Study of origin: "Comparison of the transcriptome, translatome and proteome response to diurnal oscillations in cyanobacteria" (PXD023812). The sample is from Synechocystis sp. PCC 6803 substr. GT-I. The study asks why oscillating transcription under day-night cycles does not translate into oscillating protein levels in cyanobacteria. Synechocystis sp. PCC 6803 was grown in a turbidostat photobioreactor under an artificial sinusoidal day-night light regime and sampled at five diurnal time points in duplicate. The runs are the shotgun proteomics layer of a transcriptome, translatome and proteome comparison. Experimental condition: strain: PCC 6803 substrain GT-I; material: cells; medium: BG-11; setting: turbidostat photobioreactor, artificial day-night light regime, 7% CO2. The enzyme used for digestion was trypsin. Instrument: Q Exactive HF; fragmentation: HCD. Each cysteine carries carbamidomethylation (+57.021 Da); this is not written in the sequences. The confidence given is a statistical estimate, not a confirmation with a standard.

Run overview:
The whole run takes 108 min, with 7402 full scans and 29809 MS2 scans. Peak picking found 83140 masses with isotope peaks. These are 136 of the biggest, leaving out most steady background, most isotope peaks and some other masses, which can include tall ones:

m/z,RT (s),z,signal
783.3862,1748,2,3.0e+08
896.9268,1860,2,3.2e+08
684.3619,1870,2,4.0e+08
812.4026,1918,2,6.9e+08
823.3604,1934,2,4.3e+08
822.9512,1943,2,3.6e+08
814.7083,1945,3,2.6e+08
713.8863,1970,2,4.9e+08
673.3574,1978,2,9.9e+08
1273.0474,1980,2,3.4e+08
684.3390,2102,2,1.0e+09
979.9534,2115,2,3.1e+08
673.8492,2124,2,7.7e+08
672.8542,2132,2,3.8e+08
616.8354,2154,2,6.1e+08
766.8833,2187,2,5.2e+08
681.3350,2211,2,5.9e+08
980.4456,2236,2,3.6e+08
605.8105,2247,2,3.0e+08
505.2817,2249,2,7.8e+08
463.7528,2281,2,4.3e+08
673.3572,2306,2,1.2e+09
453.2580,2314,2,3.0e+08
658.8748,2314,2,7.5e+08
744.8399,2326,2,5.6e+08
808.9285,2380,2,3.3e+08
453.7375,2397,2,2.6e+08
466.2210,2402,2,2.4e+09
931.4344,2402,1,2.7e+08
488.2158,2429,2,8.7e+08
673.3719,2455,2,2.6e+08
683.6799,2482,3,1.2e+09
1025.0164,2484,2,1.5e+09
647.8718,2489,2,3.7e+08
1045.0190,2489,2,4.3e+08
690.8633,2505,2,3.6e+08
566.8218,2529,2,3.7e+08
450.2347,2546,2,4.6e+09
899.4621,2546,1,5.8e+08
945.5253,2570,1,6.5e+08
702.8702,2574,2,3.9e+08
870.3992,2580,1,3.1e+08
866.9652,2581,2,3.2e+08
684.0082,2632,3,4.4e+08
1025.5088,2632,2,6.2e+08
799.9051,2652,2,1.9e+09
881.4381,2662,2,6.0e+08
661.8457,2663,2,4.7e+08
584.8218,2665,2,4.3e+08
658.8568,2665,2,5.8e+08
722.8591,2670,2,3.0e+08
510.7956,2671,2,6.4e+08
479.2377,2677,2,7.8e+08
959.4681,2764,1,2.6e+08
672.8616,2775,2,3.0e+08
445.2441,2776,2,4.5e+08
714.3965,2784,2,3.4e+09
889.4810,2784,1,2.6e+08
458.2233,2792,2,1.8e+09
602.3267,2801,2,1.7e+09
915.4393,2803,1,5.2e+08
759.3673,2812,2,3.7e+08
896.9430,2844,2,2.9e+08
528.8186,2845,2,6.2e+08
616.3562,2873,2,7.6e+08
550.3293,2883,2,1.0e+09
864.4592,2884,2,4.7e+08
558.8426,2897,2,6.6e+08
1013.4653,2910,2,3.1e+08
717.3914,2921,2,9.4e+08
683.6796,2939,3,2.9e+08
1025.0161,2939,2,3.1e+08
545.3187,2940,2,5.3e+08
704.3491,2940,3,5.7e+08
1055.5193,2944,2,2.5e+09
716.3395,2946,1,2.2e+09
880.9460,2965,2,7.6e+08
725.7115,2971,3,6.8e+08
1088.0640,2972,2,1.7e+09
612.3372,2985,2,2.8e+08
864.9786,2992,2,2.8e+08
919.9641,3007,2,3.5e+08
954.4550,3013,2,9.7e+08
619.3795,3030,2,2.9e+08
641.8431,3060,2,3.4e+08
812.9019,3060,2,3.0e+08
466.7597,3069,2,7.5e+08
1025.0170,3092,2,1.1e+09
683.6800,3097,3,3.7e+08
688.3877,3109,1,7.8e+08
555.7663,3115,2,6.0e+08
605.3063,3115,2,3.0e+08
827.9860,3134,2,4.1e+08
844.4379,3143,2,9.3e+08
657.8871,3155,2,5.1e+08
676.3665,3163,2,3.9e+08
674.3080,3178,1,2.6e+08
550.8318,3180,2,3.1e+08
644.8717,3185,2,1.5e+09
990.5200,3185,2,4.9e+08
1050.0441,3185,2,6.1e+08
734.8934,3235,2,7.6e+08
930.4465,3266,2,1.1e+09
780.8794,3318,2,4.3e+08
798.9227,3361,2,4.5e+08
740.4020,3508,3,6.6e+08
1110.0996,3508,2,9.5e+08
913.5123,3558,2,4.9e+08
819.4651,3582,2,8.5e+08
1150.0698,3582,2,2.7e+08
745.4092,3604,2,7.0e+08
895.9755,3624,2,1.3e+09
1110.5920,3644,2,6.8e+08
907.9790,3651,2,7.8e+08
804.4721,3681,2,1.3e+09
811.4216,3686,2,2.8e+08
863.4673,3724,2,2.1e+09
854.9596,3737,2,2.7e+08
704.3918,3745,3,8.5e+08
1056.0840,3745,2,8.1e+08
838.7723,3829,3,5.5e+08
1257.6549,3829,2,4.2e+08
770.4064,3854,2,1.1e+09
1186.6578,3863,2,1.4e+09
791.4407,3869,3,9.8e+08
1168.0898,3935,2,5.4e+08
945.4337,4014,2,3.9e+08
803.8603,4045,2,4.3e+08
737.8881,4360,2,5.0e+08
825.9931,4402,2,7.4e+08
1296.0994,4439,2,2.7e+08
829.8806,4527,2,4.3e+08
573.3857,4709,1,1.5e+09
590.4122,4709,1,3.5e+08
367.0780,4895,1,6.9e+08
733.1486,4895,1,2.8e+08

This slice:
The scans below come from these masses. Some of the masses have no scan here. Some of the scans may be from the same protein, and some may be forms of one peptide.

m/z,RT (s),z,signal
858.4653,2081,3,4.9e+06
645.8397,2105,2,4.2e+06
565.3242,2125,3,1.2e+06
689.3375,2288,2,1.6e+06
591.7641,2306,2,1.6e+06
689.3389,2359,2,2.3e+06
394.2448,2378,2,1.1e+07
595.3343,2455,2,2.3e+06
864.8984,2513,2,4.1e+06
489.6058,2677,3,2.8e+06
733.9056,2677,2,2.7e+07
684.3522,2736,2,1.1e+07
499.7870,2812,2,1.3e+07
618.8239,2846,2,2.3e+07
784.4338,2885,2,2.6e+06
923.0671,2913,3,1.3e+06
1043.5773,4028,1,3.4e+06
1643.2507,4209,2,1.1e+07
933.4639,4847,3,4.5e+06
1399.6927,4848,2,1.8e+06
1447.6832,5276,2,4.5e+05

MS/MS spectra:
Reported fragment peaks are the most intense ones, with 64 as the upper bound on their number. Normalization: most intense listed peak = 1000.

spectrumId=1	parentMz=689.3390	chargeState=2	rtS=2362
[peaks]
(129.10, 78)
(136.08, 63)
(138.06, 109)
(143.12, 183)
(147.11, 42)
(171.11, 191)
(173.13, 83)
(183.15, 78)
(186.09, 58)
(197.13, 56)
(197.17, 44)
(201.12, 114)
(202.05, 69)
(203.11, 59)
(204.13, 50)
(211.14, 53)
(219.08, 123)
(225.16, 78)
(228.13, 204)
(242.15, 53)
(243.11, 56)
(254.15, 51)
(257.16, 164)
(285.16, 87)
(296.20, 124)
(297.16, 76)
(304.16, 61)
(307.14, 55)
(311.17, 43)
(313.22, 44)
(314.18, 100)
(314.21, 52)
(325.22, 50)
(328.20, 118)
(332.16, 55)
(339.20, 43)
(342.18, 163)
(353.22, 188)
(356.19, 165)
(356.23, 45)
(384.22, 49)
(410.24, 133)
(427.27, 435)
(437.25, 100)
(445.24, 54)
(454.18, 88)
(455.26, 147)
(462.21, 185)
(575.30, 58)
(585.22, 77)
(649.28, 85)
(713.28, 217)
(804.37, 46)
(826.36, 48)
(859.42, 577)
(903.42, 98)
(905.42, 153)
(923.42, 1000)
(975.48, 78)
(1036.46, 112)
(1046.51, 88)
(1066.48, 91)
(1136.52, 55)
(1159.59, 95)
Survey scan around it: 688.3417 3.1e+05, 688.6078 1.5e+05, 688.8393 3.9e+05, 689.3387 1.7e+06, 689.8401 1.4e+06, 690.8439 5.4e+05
Ranked matches:
- GLAGGVPIGAMM(ox)CK, 95%
Peaks accounted for:
147.11  y1
307.14  y2
454.18  y3
585.22  y4
713.28  y6
826.36  y7
923.42  y8
462.21  y8 2+
1136.52  y11
171.11  b2
242.15  b3
356.19  b5
455.26  b6
129.10  y1-H2O
649.28  y6-CH4SO
859.42  y8-CH4SO
437.25  b6-H2O
143.12  a2
328.20  a5
427.27  a6
186.09  internal-AGG
254.15  internal-GVP
285.16  internal-AGGV
311.17  internal-GGVP
339.20  internal-PIGA

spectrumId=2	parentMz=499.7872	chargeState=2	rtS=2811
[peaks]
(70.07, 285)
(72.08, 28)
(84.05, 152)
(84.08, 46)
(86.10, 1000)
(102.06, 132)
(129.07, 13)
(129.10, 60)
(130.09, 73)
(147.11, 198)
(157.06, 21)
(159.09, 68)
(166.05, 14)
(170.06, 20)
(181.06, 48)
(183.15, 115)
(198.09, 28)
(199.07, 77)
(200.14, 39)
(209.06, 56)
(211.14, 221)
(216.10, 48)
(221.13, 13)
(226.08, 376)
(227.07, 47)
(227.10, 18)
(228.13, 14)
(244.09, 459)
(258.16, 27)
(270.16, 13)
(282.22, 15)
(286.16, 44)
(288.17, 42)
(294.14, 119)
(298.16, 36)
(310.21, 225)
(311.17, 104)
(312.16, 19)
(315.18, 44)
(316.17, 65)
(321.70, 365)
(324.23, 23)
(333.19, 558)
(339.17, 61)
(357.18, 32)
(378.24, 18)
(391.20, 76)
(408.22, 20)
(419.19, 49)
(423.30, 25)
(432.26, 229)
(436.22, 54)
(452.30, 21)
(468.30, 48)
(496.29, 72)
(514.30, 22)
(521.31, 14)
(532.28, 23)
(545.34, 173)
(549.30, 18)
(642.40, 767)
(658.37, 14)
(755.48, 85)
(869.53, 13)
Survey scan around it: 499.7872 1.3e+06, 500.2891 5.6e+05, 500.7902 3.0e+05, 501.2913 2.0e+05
Ranked matches:
- ENLPLVWK, 99%
Peaks accounted for:
147.11  y1
333.19  y2
432.26  y3
545.34  y4
642.40  y5
321.70  y5 2+
755.48  y6
378.24  y6 2+
869.53  y7
244.09  b2
357.18  b3
129.10  y1-H2O
130.09  y1-NH3
315.18  y2-H2O
316.17  y2-NH3
226.08  b2-H2O
227.07  b2-NH3
339.17  b3-H2O
436.22  b4-H2O
549.30  b5-H2O
102.06  a1
216.10  a2
183.15  internal-LP-CO
200.14  internal-NL-CO
211.14  internal-LP
228.13  internal-NL
258.16  internal-VW-CO
286.16  internal-VW
310.21  internal-PLV
324.23  internal-LPL
423.30  internal-LPLV
496.29  internal-PLVW
70.07  Imm-P
72.08  Imm-V
84.05  Imm-E-H2O
84.08  Imm-K-NH3
86.10  Imm-L/I
159.09  Imm-W

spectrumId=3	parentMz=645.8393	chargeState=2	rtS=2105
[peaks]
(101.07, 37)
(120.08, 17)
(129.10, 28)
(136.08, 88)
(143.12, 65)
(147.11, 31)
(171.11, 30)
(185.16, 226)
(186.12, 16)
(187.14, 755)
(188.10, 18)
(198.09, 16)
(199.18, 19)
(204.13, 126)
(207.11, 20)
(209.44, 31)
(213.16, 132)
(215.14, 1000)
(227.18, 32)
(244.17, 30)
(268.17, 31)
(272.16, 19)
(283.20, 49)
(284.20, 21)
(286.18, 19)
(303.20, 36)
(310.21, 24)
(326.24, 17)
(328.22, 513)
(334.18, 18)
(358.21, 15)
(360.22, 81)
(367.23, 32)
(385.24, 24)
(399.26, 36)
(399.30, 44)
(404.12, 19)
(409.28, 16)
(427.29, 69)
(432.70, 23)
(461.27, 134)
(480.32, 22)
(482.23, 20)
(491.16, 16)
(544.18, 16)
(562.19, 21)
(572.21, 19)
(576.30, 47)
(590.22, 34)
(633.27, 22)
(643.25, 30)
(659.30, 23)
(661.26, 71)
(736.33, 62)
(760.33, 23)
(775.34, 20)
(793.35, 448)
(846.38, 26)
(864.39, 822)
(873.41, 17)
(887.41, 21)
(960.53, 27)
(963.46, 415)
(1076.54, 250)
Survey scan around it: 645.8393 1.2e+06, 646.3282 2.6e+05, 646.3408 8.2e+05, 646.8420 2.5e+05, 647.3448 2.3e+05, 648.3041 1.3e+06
Ranked matches:
- TLLVAGCDTGVGK, 99%
Peaks accounted for:
147.11  y1
204.13  y2
303.20  y3
360.22  y4
461.27  y5
576.30  y6
736.33  y7
793.35  y8
864.39  y9
432.70  y9 2+
963.46  y10
482.23  y10 2+
1076.54  y11
215.14  b2
328.22  b3
427.29  b4
129.10  y1-H2O
186.12  y2-H2O
286.18  y3-NH3
775.34  y8-H2O
846.38  y9-H2O
310.21  b3-H2O
409.28  b4-H2O
480.32  b5-H2O
187.14  a2
399.30  a4
143.12  internal-VA-CO
171.11  internal-VA
185.16  internal-LV-CO
199.18  internal-LL-CO
213.16  internal-LV
227.18  internal-LL
284.20  internal-LVA
326.24  internal-LLV
404.12  internal-AGCD

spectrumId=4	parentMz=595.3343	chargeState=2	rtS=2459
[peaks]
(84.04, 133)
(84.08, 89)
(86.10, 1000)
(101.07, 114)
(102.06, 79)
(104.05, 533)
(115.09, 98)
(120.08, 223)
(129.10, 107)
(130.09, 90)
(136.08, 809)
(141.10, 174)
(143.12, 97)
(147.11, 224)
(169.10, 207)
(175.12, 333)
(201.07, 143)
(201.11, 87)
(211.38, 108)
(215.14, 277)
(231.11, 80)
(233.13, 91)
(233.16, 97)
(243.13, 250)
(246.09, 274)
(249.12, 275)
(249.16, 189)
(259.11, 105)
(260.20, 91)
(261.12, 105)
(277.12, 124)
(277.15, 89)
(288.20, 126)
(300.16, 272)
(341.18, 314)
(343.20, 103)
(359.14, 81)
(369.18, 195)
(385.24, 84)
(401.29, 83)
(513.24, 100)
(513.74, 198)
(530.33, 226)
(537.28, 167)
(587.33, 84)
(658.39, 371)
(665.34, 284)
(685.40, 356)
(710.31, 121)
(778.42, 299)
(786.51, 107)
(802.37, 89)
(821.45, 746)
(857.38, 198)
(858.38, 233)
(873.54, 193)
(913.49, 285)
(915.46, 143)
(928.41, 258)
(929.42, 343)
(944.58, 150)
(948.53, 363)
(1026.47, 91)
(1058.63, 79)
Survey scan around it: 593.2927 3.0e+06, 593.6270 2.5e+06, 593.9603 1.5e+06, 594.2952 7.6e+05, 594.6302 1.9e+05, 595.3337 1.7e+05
Ranked matches:
- MNASAQLTLLK, 99%
Peaks accounted for:
147.11  y1
260.20  y2
786.51  y7
873.54  y8
944.58  y9
1058.63  y10
246.09  b2
129.10  y1-H2O
130.09  y1-NH3
385.24  y7-NH3 2+
84.04  Imm-Q-NH3
84.08  Imm-K-NH3
86.10  Imm-L/I
101.07  Imm-Q
104.05  Imm-M

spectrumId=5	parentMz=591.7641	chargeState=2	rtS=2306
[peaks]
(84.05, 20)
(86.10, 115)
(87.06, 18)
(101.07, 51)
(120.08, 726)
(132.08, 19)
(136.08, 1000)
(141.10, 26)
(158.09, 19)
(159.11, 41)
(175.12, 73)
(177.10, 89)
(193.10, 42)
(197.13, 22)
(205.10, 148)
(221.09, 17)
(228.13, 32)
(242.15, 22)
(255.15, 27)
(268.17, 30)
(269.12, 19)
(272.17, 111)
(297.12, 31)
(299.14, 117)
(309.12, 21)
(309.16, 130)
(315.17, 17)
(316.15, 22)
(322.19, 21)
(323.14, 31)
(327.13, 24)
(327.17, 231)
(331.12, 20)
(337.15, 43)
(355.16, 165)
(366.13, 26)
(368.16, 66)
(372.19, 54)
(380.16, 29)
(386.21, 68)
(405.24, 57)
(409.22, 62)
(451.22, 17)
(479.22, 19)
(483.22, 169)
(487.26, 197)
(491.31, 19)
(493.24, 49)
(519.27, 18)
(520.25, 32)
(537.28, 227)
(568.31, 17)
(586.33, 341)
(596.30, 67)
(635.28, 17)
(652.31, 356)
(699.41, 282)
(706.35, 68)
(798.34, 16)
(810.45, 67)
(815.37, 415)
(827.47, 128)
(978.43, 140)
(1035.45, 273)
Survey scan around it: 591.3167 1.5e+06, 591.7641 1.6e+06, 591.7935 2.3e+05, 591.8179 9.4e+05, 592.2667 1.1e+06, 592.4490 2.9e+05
Ranked matches:
- FGYYDQSFR, 99%
Peaks accounted for:
175.12  y1
322.19  y2
409.22  y3
537.28  y4
652.31  y5
815.37  y6
978.43  y7
1035.45  y8
205.10  b2
368.16  b3
158.09  y1-NH3
519.27  y4-H2O
520.25  y4-NH3
635.28  y5-NH3
798.34  y6-NH3
177.10  a2
193.10  internal-GY-CO
221.09  internal-GY
299.14  internal-YY-CO
327.13  internal-YY
331.12  internal-DQS
84.05  Imm-Q-NH3
101.07  Imm-Q
120.08  Imm-F
136.08  Imm-Y

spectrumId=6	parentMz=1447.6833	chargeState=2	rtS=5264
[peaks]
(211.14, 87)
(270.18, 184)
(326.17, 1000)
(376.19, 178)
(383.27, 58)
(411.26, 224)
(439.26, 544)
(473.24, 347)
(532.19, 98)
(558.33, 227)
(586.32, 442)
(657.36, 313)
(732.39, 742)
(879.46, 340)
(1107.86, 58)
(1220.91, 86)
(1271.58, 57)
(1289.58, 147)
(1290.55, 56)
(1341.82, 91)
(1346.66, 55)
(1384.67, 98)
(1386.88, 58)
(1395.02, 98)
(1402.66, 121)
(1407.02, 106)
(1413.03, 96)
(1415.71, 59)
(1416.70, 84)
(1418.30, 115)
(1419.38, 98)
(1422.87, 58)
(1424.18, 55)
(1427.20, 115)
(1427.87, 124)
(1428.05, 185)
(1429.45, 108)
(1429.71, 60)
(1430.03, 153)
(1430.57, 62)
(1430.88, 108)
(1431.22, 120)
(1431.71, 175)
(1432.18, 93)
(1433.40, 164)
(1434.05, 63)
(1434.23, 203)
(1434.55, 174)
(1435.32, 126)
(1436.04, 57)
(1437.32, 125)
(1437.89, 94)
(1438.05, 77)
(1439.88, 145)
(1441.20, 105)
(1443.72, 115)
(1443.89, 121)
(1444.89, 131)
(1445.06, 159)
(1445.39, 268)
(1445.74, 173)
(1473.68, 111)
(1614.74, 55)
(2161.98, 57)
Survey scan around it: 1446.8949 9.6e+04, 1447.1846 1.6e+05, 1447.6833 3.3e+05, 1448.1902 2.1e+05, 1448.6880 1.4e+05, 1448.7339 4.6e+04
Ranked matches:
- GVLISCQAEDDTLAGTYGYFPLDLFAG selected as M+1, 90%
Peaks accounted for:
732.39  y7
879.46  y8
270.18  b3
383.27  b4
1289.58  b12
1402.66  b13
1473.68  b14
2161.98  b20
1614.74  b16-NH3

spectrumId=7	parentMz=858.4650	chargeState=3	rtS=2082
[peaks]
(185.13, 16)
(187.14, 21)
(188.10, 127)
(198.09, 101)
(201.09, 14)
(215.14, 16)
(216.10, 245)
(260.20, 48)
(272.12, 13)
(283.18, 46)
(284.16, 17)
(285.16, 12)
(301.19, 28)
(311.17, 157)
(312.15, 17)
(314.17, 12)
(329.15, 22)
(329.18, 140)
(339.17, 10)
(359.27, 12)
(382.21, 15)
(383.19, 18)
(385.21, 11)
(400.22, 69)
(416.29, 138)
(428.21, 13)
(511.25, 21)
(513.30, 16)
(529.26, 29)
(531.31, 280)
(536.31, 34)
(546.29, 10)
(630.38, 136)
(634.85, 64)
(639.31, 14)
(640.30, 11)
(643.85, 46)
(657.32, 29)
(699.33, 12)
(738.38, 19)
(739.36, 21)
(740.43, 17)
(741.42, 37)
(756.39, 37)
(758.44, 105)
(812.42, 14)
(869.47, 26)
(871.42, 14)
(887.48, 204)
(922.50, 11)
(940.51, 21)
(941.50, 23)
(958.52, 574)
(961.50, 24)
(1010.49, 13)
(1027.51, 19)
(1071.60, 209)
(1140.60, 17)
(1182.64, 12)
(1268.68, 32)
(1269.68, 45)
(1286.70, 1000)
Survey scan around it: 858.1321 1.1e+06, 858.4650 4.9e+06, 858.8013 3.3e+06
Ranked matches: unidentified

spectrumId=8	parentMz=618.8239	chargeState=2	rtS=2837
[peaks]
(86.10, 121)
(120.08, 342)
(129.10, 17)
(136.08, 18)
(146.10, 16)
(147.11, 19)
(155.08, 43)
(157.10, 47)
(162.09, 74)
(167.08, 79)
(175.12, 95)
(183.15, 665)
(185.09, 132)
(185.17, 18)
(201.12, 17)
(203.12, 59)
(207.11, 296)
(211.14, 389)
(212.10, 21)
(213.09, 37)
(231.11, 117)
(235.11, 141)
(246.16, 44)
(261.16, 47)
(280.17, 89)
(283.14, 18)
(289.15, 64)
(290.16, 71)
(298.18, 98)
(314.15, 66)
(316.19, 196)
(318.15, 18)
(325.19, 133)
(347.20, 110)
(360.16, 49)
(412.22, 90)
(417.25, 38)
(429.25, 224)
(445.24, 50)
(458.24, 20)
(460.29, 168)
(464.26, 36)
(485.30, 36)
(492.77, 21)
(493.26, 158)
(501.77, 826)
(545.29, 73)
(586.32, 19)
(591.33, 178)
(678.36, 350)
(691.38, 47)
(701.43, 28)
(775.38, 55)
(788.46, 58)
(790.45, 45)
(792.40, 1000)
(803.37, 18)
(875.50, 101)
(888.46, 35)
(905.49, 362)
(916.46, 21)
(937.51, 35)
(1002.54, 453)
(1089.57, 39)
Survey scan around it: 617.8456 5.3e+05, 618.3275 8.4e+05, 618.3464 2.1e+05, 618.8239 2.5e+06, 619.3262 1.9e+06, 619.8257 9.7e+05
Ranked matches:
- FSPLNSMLTAR, 99%
Peaks accounted for:
175.12  y1
246.16  y2
347.20  y3
460.29  y4
591.33  y5
678.36  y6
792.40  y7
905.49  y8
1002.54  y9
501.77  y9 2+
1089.57  y10
545.29  y10 2+
235.11  b2
445.24  b4
775.38  y7-NH3
888.46  y8-NH3
492.77  y9-H2O 2+
493.26  y9-NH3 2+
314.15  b3-H2O
207.11  a2
417.25  a4
157.10  internal-SP-CO
167.08  internal-SP-H2O
183.15  internal-PL-CO
185.09  internal-SP
211.14  internal-PL
280.17  internal-SPL-H2O
298.18  internal-SPL
325.19  internal-PLN
412.22  internal-SPLN
86.10  Imm-L/I
120.08  Imm-F

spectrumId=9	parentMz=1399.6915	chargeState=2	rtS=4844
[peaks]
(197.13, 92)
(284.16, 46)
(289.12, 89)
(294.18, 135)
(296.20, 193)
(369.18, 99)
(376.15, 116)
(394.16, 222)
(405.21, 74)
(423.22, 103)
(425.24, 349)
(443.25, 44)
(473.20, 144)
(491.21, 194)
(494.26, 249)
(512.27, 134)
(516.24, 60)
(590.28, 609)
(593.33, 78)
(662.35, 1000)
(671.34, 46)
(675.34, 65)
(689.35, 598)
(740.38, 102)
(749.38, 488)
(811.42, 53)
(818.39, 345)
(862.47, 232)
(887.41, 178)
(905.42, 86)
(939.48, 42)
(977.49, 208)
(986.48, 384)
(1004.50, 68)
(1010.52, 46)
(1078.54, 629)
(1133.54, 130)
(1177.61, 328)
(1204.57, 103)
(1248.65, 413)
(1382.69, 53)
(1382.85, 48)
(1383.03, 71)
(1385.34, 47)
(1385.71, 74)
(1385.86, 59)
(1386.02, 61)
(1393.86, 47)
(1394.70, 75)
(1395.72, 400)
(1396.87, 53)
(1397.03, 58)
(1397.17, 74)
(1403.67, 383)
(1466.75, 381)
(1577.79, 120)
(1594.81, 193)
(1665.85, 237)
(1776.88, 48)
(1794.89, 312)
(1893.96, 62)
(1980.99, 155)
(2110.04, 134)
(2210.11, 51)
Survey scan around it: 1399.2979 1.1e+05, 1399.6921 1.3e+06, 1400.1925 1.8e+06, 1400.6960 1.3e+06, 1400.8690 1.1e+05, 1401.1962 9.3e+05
Ranked matches:
- (ac)-TYSPVVESVEAQAFAVTDLSPAAEFK, 99%
Peaks accounted for:
294.18  y2
423.22  y3
494.26  y4
662.35  y6
749.38  y7
862.47  y8
977.49  y9
1078.54  y10
1177.61  y11
1248.65  y12
1395.72  y13
1466.75  y14
1594.81  y15
1665.85  y16
1794.89  y17
1893.96  y18
1980.99  y19
2110.04  y20
394.16  b3
491.21  b4
590.28  b5
689.35  b6
818.39  b7
905.42  b8
1004.50  b9
1133.54  b10
1204.57  b11
1403.67  b13
405.21  y3-H2O
1577.79  y15-NH3
1776.88  y17-H2O
289.12  b2-H2O
376.15  b3-H2O
473.20  b4-H2O
671.34  b6-H2O
887.41  b8-H2O
986.48  b9-H2O
197.13  internal-PV
284.16  internal-SPV
296.20  internal-PVV
369.18  internal-PAAE
425.24  internal-PVVE
512.27  internal-PVVES
516.24  internal-PAAEF

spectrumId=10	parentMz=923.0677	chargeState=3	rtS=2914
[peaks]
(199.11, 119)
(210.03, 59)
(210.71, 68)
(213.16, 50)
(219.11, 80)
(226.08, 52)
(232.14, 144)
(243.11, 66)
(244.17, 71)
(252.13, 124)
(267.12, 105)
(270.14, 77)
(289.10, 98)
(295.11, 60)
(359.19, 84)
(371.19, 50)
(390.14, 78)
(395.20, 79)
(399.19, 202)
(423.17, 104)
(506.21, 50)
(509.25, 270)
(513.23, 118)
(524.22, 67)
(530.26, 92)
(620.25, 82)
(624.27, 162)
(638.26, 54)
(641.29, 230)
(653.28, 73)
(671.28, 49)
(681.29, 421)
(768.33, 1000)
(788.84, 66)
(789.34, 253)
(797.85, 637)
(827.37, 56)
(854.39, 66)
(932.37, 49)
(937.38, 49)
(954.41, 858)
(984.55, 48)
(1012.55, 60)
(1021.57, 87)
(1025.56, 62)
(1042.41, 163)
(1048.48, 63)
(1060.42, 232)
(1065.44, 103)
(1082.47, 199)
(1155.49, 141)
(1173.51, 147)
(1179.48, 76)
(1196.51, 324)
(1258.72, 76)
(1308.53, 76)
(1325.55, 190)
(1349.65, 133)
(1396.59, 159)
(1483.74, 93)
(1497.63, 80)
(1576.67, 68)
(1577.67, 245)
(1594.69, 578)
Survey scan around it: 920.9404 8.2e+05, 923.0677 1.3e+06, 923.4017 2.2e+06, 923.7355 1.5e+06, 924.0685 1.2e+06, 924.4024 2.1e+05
Ranked matches:
- YMQTFTCGAIPTAENQWSGDNYGR, 99%
Peaks accounted for:
232.14  y2
395.20  y3
509.25  y4
624.27  y5
681.29  y6
768.33  y7
954.41  y8
1082.47  y9
1196.51  y10
1325.55  y11
1396.59  y12
1497.63  y13
1594.69  y14
797.85  y14 2+
854.39  y15 2+
295.11  b2
423.17  b3
524.22  b4
671.28  b5
932.37  b7
1060.42  b9
1173.51  b10
937.38  y8-NH3
1065.44  y9-NH3
1179.48  y10-NH3
1308.53  y11-NH3
1576.67  y14-H2O
1577.67  y14-NH3
788.84  y14-H2O 2+
789.34  y14-NH3 2+
506.21  b4-H2O
653.28  b5-H2O
1042.41  b9-H2O
1155.49  b10-H2O
267.12  a2
199.11  internal-PT
243.11  internal-NQ
252.13  internal-PTA-H2O
270.14  internal-PTA
289.10  internal-CGA
390.14  internal-TCGA
399.19  internal-PTAE
513.23  internal-PTAEN
641.29  internal-PTAENQ

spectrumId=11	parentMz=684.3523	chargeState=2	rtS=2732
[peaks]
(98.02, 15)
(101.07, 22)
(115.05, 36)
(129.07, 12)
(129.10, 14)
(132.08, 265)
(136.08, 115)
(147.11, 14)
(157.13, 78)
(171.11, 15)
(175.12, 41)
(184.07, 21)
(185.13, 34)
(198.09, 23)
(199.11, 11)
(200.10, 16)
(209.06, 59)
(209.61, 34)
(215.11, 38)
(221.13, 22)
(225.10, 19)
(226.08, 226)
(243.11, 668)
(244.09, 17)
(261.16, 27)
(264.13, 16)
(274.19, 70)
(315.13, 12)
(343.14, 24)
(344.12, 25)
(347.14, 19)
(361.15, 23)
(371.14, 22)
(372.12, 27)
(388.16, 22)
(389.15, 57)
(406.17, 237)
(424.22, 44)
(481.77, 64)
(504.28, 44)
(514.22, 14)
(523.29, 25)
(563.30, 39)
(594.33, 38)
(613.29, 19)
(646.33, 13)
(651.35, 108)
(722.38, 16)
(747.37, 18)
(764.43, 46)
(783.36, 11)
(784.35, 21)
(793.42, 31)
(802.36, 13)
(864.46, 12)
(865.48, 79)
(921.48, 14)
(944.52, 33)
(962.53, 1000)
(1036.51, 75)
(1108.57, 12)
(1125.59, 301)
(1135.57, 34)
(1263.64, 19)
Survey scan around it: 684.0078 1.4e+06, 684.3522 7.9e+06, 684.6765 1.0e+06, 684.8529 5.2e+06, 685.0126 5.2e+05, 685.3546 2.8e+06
Ranked matches:
- NQYPTLFTEVR, 99%
Peaks accounted for:
175.12  y1
274.19  y2
504.28  y4
651.35  y5
764.43  y6
865.48  y7
962.53  y8
481.77  y8 2+
1125.59  y9
563.30  y9 2+
243.11  b2
406.17  b3
944.52  y8-H2O
1108.57  y9-NH3
225.10  b2-H2O
226.08  b2-NH3
388.16  b3-H2O
389.15  b3-NH3
215.11  a2
171.11  internal-PT-CO
199.11  internal-PT
101.07  Imm-Q
136.08  Imm-Y

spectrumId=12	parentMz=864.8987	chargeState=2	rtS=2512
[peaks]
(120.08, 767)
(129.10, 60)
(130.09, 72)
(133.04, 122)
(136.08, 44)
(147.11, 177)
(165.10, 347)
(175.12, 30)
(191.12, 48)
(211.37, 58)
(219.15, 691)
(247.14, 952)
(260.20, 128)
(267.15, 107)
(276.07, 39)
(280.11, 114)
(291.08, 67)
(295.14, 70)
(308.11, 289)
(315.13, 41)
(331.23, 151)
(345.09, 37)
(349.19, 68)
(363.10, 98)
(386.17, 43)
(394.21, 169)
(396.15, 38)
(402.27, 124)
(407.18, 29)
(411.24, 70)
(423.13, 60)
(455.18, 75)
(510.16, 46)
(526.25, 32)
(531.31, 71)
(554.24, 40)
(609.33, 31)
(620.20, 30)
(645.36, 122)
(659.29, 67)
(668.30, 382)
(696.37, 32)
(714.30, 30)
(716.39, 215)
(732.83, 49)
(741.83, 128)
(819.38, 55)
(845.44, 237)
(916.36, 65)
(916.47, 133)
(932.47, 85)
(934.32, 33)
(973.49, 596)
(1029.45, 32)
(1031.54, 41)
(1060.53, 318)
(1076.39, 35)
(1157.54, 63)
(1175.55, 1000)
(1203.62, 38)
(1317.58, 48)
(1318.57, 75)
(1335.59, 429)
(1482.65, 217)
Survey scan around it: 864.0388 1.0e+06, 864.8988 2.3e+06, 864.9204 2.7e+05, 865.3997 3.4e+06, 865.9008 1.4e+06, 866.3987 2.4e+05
Ranked matches:
- VFFCN(deam)SGAEANEAAIK, 99%
Peaks accounted for:
147.11  y1
260.20  y2
331.23  y3
402.27  y4
531.31  y5
645.36  y6
716.39  y7
845.44  y8
916.47  y9
973.49  y10
1060.53  y11
1175.55  y12
1335.59  y13
668.30  y13 2+
1482.65  y14
741.83  y14 2+
247.14  b2
394.21  b3
554.24  b4
129.10  y1-H2O
130.09  y1-NH3
1157.54  y12-H2O
1317.58  y13-H2O
659.29  y13-H2O 2+
732.83  y14-H2O 2+
219.15  a2
526.25  a4
267.15  internal-FF-CO
276.07  internal-CN(deam)
280.11  internal-FC-CO
295.14  internal-FF
308.11  internal-FC
315.13  internal-EAN
345.09  internal-CN(deam)S-H2O
363.10  internal-CN(deam)S
386.17  internal-AEAN
423.13  internal-FCN(deam)
455.18  internal-FFC
510.16  internal-FCN(deam)S
120.08  Imm-F
133.04  Imm-C(cam)
1318.57  y13-H2O M+1

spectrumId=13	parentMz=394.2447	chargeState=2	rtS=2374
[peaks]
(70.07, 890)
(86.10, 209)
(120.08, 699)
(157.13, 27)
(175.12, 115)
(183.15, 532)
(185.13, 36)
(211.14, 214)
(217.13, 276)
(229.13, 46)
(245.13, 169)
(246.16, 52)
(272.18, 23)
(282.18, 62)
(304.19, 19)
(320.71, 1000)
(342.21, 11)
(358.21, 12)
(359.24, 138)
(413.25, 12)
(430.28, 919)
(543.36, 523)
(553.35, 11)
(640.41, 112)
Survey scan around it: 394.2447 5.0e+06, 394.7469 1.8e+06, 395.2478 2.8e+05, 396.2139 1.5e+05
Ranked matches:
- FPIAIAR, 99%
Peaks accounted for:
175.12  y1
246.16  y2
359.24  y3
430.28  y4
543.36  y5
272.18  y5 2+
640.41  y6
320.71  y6 2+
245.13  b2
358.21  b3
229.13  y2-NH3
342.21  y3-NH3
413.25  y4-NH3
217.13  a2
157.13  internal-IA-CO
183.15  internal-PI-CO
185.13  internal-IA
211.14  internal-PI
282.18  internal-PIA
70.07  Imm-P
86.10  Imm-L/I
120.08  Imm-F

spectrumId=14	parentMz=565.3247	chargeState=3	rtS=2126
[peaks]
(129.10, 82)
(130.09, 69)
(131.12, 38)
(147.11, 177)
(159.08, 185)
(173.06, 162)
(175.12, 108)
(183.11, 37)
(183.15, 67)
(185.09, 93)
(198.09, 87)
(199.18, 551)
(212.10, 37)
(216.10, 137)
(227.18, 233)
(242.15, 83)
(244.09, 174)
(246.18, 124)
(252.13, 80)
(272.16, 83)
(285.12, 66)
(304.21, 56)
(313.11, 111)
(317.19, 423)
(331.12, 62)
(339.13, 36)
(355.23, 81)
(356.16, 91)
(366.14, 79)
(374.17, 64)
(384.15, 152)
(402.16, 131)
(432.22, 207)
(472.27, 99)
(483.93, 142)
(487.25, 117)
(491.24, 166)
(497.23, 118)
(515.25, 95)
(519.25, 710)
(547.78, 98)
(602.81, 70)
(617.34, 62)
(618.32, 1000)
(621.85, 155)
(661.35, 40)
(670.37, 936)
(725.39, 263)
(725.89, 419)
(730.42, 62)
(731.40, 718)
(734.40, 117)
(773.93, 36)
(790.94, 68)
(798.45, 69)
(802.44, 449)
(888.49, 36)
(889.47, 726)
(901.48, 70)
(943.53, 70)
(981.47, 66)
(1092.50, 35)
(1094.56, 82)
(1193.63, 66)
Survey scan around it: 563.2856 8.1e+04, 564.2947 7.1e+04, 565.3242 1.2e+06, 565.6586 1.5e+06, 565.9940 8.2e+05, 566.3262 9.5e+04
Ranked matches:
- ILQPLADDRNAQLVK, 99%
Peaks accounted for:
147.11  y1
246.18  y2
943.53  y8
472.27  y8 2+
621.85  y11 2+
670.37  y12 2+
734.40  y13 2+
790.94  y14 2+
227.18  b2
355.23  b3
129.10  y1-H2O
130.09  y1-NH3
725.39  y13-H2O 2+
725.89  y13-NH3 2+
199.18  a2

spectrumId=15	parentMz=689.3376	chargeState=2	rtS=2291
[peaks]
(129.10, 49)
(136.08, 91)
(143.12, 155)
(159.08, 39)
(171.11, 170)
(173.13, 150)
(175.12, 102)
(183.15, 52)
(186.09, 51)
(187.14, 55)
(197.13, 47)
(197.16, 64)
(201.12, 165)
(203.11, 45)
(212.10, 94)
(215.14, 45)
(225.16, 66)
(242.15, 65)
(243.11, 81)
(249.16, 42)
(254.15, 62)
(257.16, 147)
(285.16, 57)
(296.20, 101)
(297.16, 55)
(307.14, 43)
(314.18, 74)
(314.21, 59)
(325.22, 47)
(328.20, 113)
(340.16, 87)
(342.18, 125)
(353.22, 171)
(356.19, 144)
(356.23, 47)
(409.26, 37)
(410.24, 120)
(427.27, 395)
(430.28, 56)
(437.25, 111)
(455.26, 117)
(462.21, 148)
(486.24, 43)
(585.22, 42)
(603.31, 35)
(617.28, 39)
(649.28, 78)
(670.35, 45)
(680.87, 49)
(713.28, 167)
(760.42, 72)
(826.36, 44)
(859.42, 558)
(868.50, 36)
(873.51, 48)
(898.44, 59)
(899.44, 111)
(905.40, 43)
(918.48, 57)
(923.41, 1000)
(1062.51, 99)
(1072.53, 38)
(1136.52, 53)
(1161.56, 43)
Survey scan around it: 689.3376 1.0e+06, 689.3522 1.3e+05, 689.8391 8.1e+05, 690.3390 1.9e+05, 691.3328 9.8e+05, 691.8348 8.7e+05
Same precursor as scan 1. Shared peaks include scan 1's b6, y2, y4, y6, y7, y8, y8 2+ and y11.
Ranked matches:
- GLAGGVPIGAMM(ox)CK, 55%
- GLAGGVPIGAM(ox)MCK, 40%
Positional isomers that this scan does not fully resolve.
Peaks accounted for, assuming the first:
307.14  y2
585.22  y4
713.28  y6
826.36  y7
923.41  y8
462.21  y8 2+
1136.52  y11
171.11  b2
242.15  b3
356.19  b5
455.26  b6
129.10  y1-H2O
649.28  y6-CH4SO
859.42  y8-CH4SO
1072.53  y11-CH4SO
437.25  b6-H2O
143.12  a2
328.20  a5
427.27  a6
186.09  internal-AGG
254.15  internal-GVP
285.16  internal-AGGV
617.28  internal-PIGAMM(ox)

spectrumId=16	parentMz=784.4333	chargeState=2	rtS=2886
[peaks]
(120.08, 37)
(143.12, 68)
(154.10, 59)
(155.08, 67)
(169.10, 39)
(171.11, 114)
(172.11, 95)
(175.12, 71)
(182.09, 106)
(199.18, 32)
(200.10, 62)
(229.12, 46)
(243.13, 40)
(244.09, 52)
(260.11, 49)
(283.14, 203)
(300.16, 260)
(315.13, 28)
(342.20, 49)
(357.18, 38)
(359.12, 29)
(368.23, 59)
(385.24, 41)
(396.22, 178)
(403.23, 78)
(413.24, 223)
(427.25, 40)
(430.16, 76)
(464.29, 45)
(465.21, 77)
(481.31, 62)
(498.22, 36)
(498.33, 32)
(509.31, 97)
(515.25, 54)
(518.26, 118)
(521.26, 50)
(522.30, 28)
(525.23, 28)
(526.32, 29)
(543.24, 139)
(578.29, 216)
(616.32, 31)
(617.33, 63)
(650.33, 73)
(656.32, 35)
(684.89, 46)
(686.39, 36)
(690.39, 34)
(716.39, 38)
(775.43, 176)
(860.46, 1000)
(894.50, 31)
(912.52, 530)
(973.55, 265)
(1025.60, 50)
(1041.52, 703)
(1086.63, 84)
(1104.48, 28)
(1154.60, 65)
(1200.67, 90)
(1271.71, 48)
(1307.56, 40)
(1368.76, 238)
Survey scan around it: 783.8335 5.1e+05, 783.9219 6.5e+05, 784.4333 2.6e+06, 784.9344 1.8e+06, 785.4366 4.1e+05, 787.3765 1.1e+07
Ranked matches:
- QAPANLLPIGTGPYR, 99%
Peaks accounted for:
175.12  y1
650.33  y6
860.46  y8
973.55  y9
1086.63  y10
1200.67  y11
1271.71  y12
1368.76  y13
684.89  y13 2+
200.10  b2
182.09  b2-H2O
465.21  b5-NH3
578.29  b6-NH3
690.39  b7-H2O
172.11  a2
775.43  precursor-H2O 2+
283.14  internal-PAN
396.22  internal-PANL
509.31  internal-PANLL

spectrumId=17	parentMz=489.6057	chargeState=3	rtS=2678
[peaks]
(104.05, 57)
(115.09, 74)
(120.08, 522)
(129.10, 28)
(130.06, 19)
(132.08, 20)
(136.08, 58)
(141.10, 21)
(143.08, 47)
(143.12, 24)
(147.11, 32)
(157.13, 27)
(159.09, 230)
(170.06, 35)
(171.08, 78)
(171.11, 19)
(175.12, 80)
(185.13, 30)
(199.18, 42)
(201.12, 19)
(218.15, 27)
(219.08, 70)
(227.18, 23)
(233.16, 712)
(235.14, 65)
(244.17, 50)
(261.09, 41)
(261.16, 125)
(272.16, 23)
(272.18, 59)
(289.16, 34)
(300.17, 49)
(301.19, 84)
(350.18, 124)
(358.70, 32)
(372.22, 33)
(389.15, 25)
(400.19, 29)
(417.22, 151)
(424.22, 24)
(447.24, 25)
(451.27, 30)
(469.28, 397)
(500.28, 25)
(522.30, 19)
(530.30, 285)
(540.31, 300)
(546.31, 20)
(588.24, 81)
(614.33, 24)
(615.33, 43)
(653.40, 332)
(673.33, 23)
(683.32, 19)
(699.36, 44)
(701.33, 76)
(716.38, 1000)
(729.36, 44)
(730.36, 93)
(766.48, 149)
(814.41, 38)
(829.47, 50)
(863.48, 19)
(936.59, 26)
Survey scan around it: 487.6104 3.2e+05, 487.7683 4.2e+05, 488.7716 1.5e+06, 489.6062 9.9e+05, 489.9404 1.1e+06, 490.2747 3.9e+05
Ranked matches:
- AAMEQGLLLAPAGPK, 99%
Peaks accounted for:
147.11  y1
244.17  y2
301.19  y3
372.22  y4
469.28  y5
235.14  y5 2+
540.31  y6
653.40  y7
766.48  y8
936.59  y10
143.08  b2
588.24  b6
701.33  b7
814.41  b8
129.10  y1-H2O
683.32  b7-H2O
115.09  a2
673.33  a7
389.15  internal-MEQ
104.05  Imm-M

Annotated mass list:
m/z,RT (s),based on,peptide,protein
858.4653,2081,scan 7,unlabelled,-
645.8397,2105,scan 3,TLLVAGCDTGVGK,bioD
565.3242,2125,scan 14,ILQPLADDRNAQLVK,Sll1528 protein (P74358)
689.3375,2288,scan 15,GLAGGVPIGAMM(ox)CK (site uncertain),argD
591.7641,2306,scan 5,FGYYDQSFR,Sll1528 protein (P74358)
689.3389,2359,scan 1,GLAGGVPIGAMM(ox)CK,argD
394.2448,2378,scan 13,FPIAIAR,argD
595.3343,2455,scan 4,MNASAQLTLLK,Slr1362 protein (P73535)
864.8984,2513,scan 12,VFFCN(deam)SGAEANEAAIK,argD
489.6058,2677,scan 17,AAMEQGLLLAPAGPK,argD
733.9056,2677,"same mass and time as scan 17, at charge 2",AAMEQGLLLAPAGPK,argD
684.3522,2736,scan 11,NQYPTLFTEVR,argD
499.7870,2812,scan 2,ENLPLVWK,sll0208
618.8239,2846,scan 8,FSPLNSMLTAR,Sll1528 protein (P74358)
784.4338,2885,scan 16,QAPANLLPIGTGPYR,Extracellular solute-binding protein (P73732)
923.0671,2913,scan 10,YMQTFTCGAIPTAENQWSGDNYGR,Extracellular solute-binding protein (P73732)
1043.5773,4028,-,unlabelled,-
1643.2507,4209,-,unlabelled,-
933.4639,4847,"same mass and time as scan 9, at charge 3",(ac)-TYSPVVESVEAQAFAVTDLSPAAEFK,argD
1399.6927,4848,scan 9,(ac)-TYSPVVESVEAQAFAVTDLSPAAEFK,argD
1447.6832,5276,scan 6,GVLISCQAEDDTLAGTYGYFPLDLFAG selected as M+1,Slr1362 protein (P73535)

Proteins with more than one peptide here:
- Scans 1, 9, 11, 12, 13, 15 and 17: 6 peptides of Acetylornithine aminotransferase (argD, P73133). These scans cover residues 2-27, 42-48, 120-135, 281-294, 351-361 and 385-399 of its 429 residues.
- Scans 4 and 6: 2 peptides of Slr1362 protein (slr1362, P73535). These scans cover residues 1-11 and 107-133 of its 133 residues.
- Scans 5, 8 and 14: 3 peptides of Sll1528 protein (sll1528, P74358). These scans cover residues 448-462, 793-801 and 938-948 of its 996 residues.
- Scans 10 and 16: 2 peptides of Extracellular solute-binding protein (slr1740, P73732). These scans cover residues 204-218 and 481-504 of its 582 residues.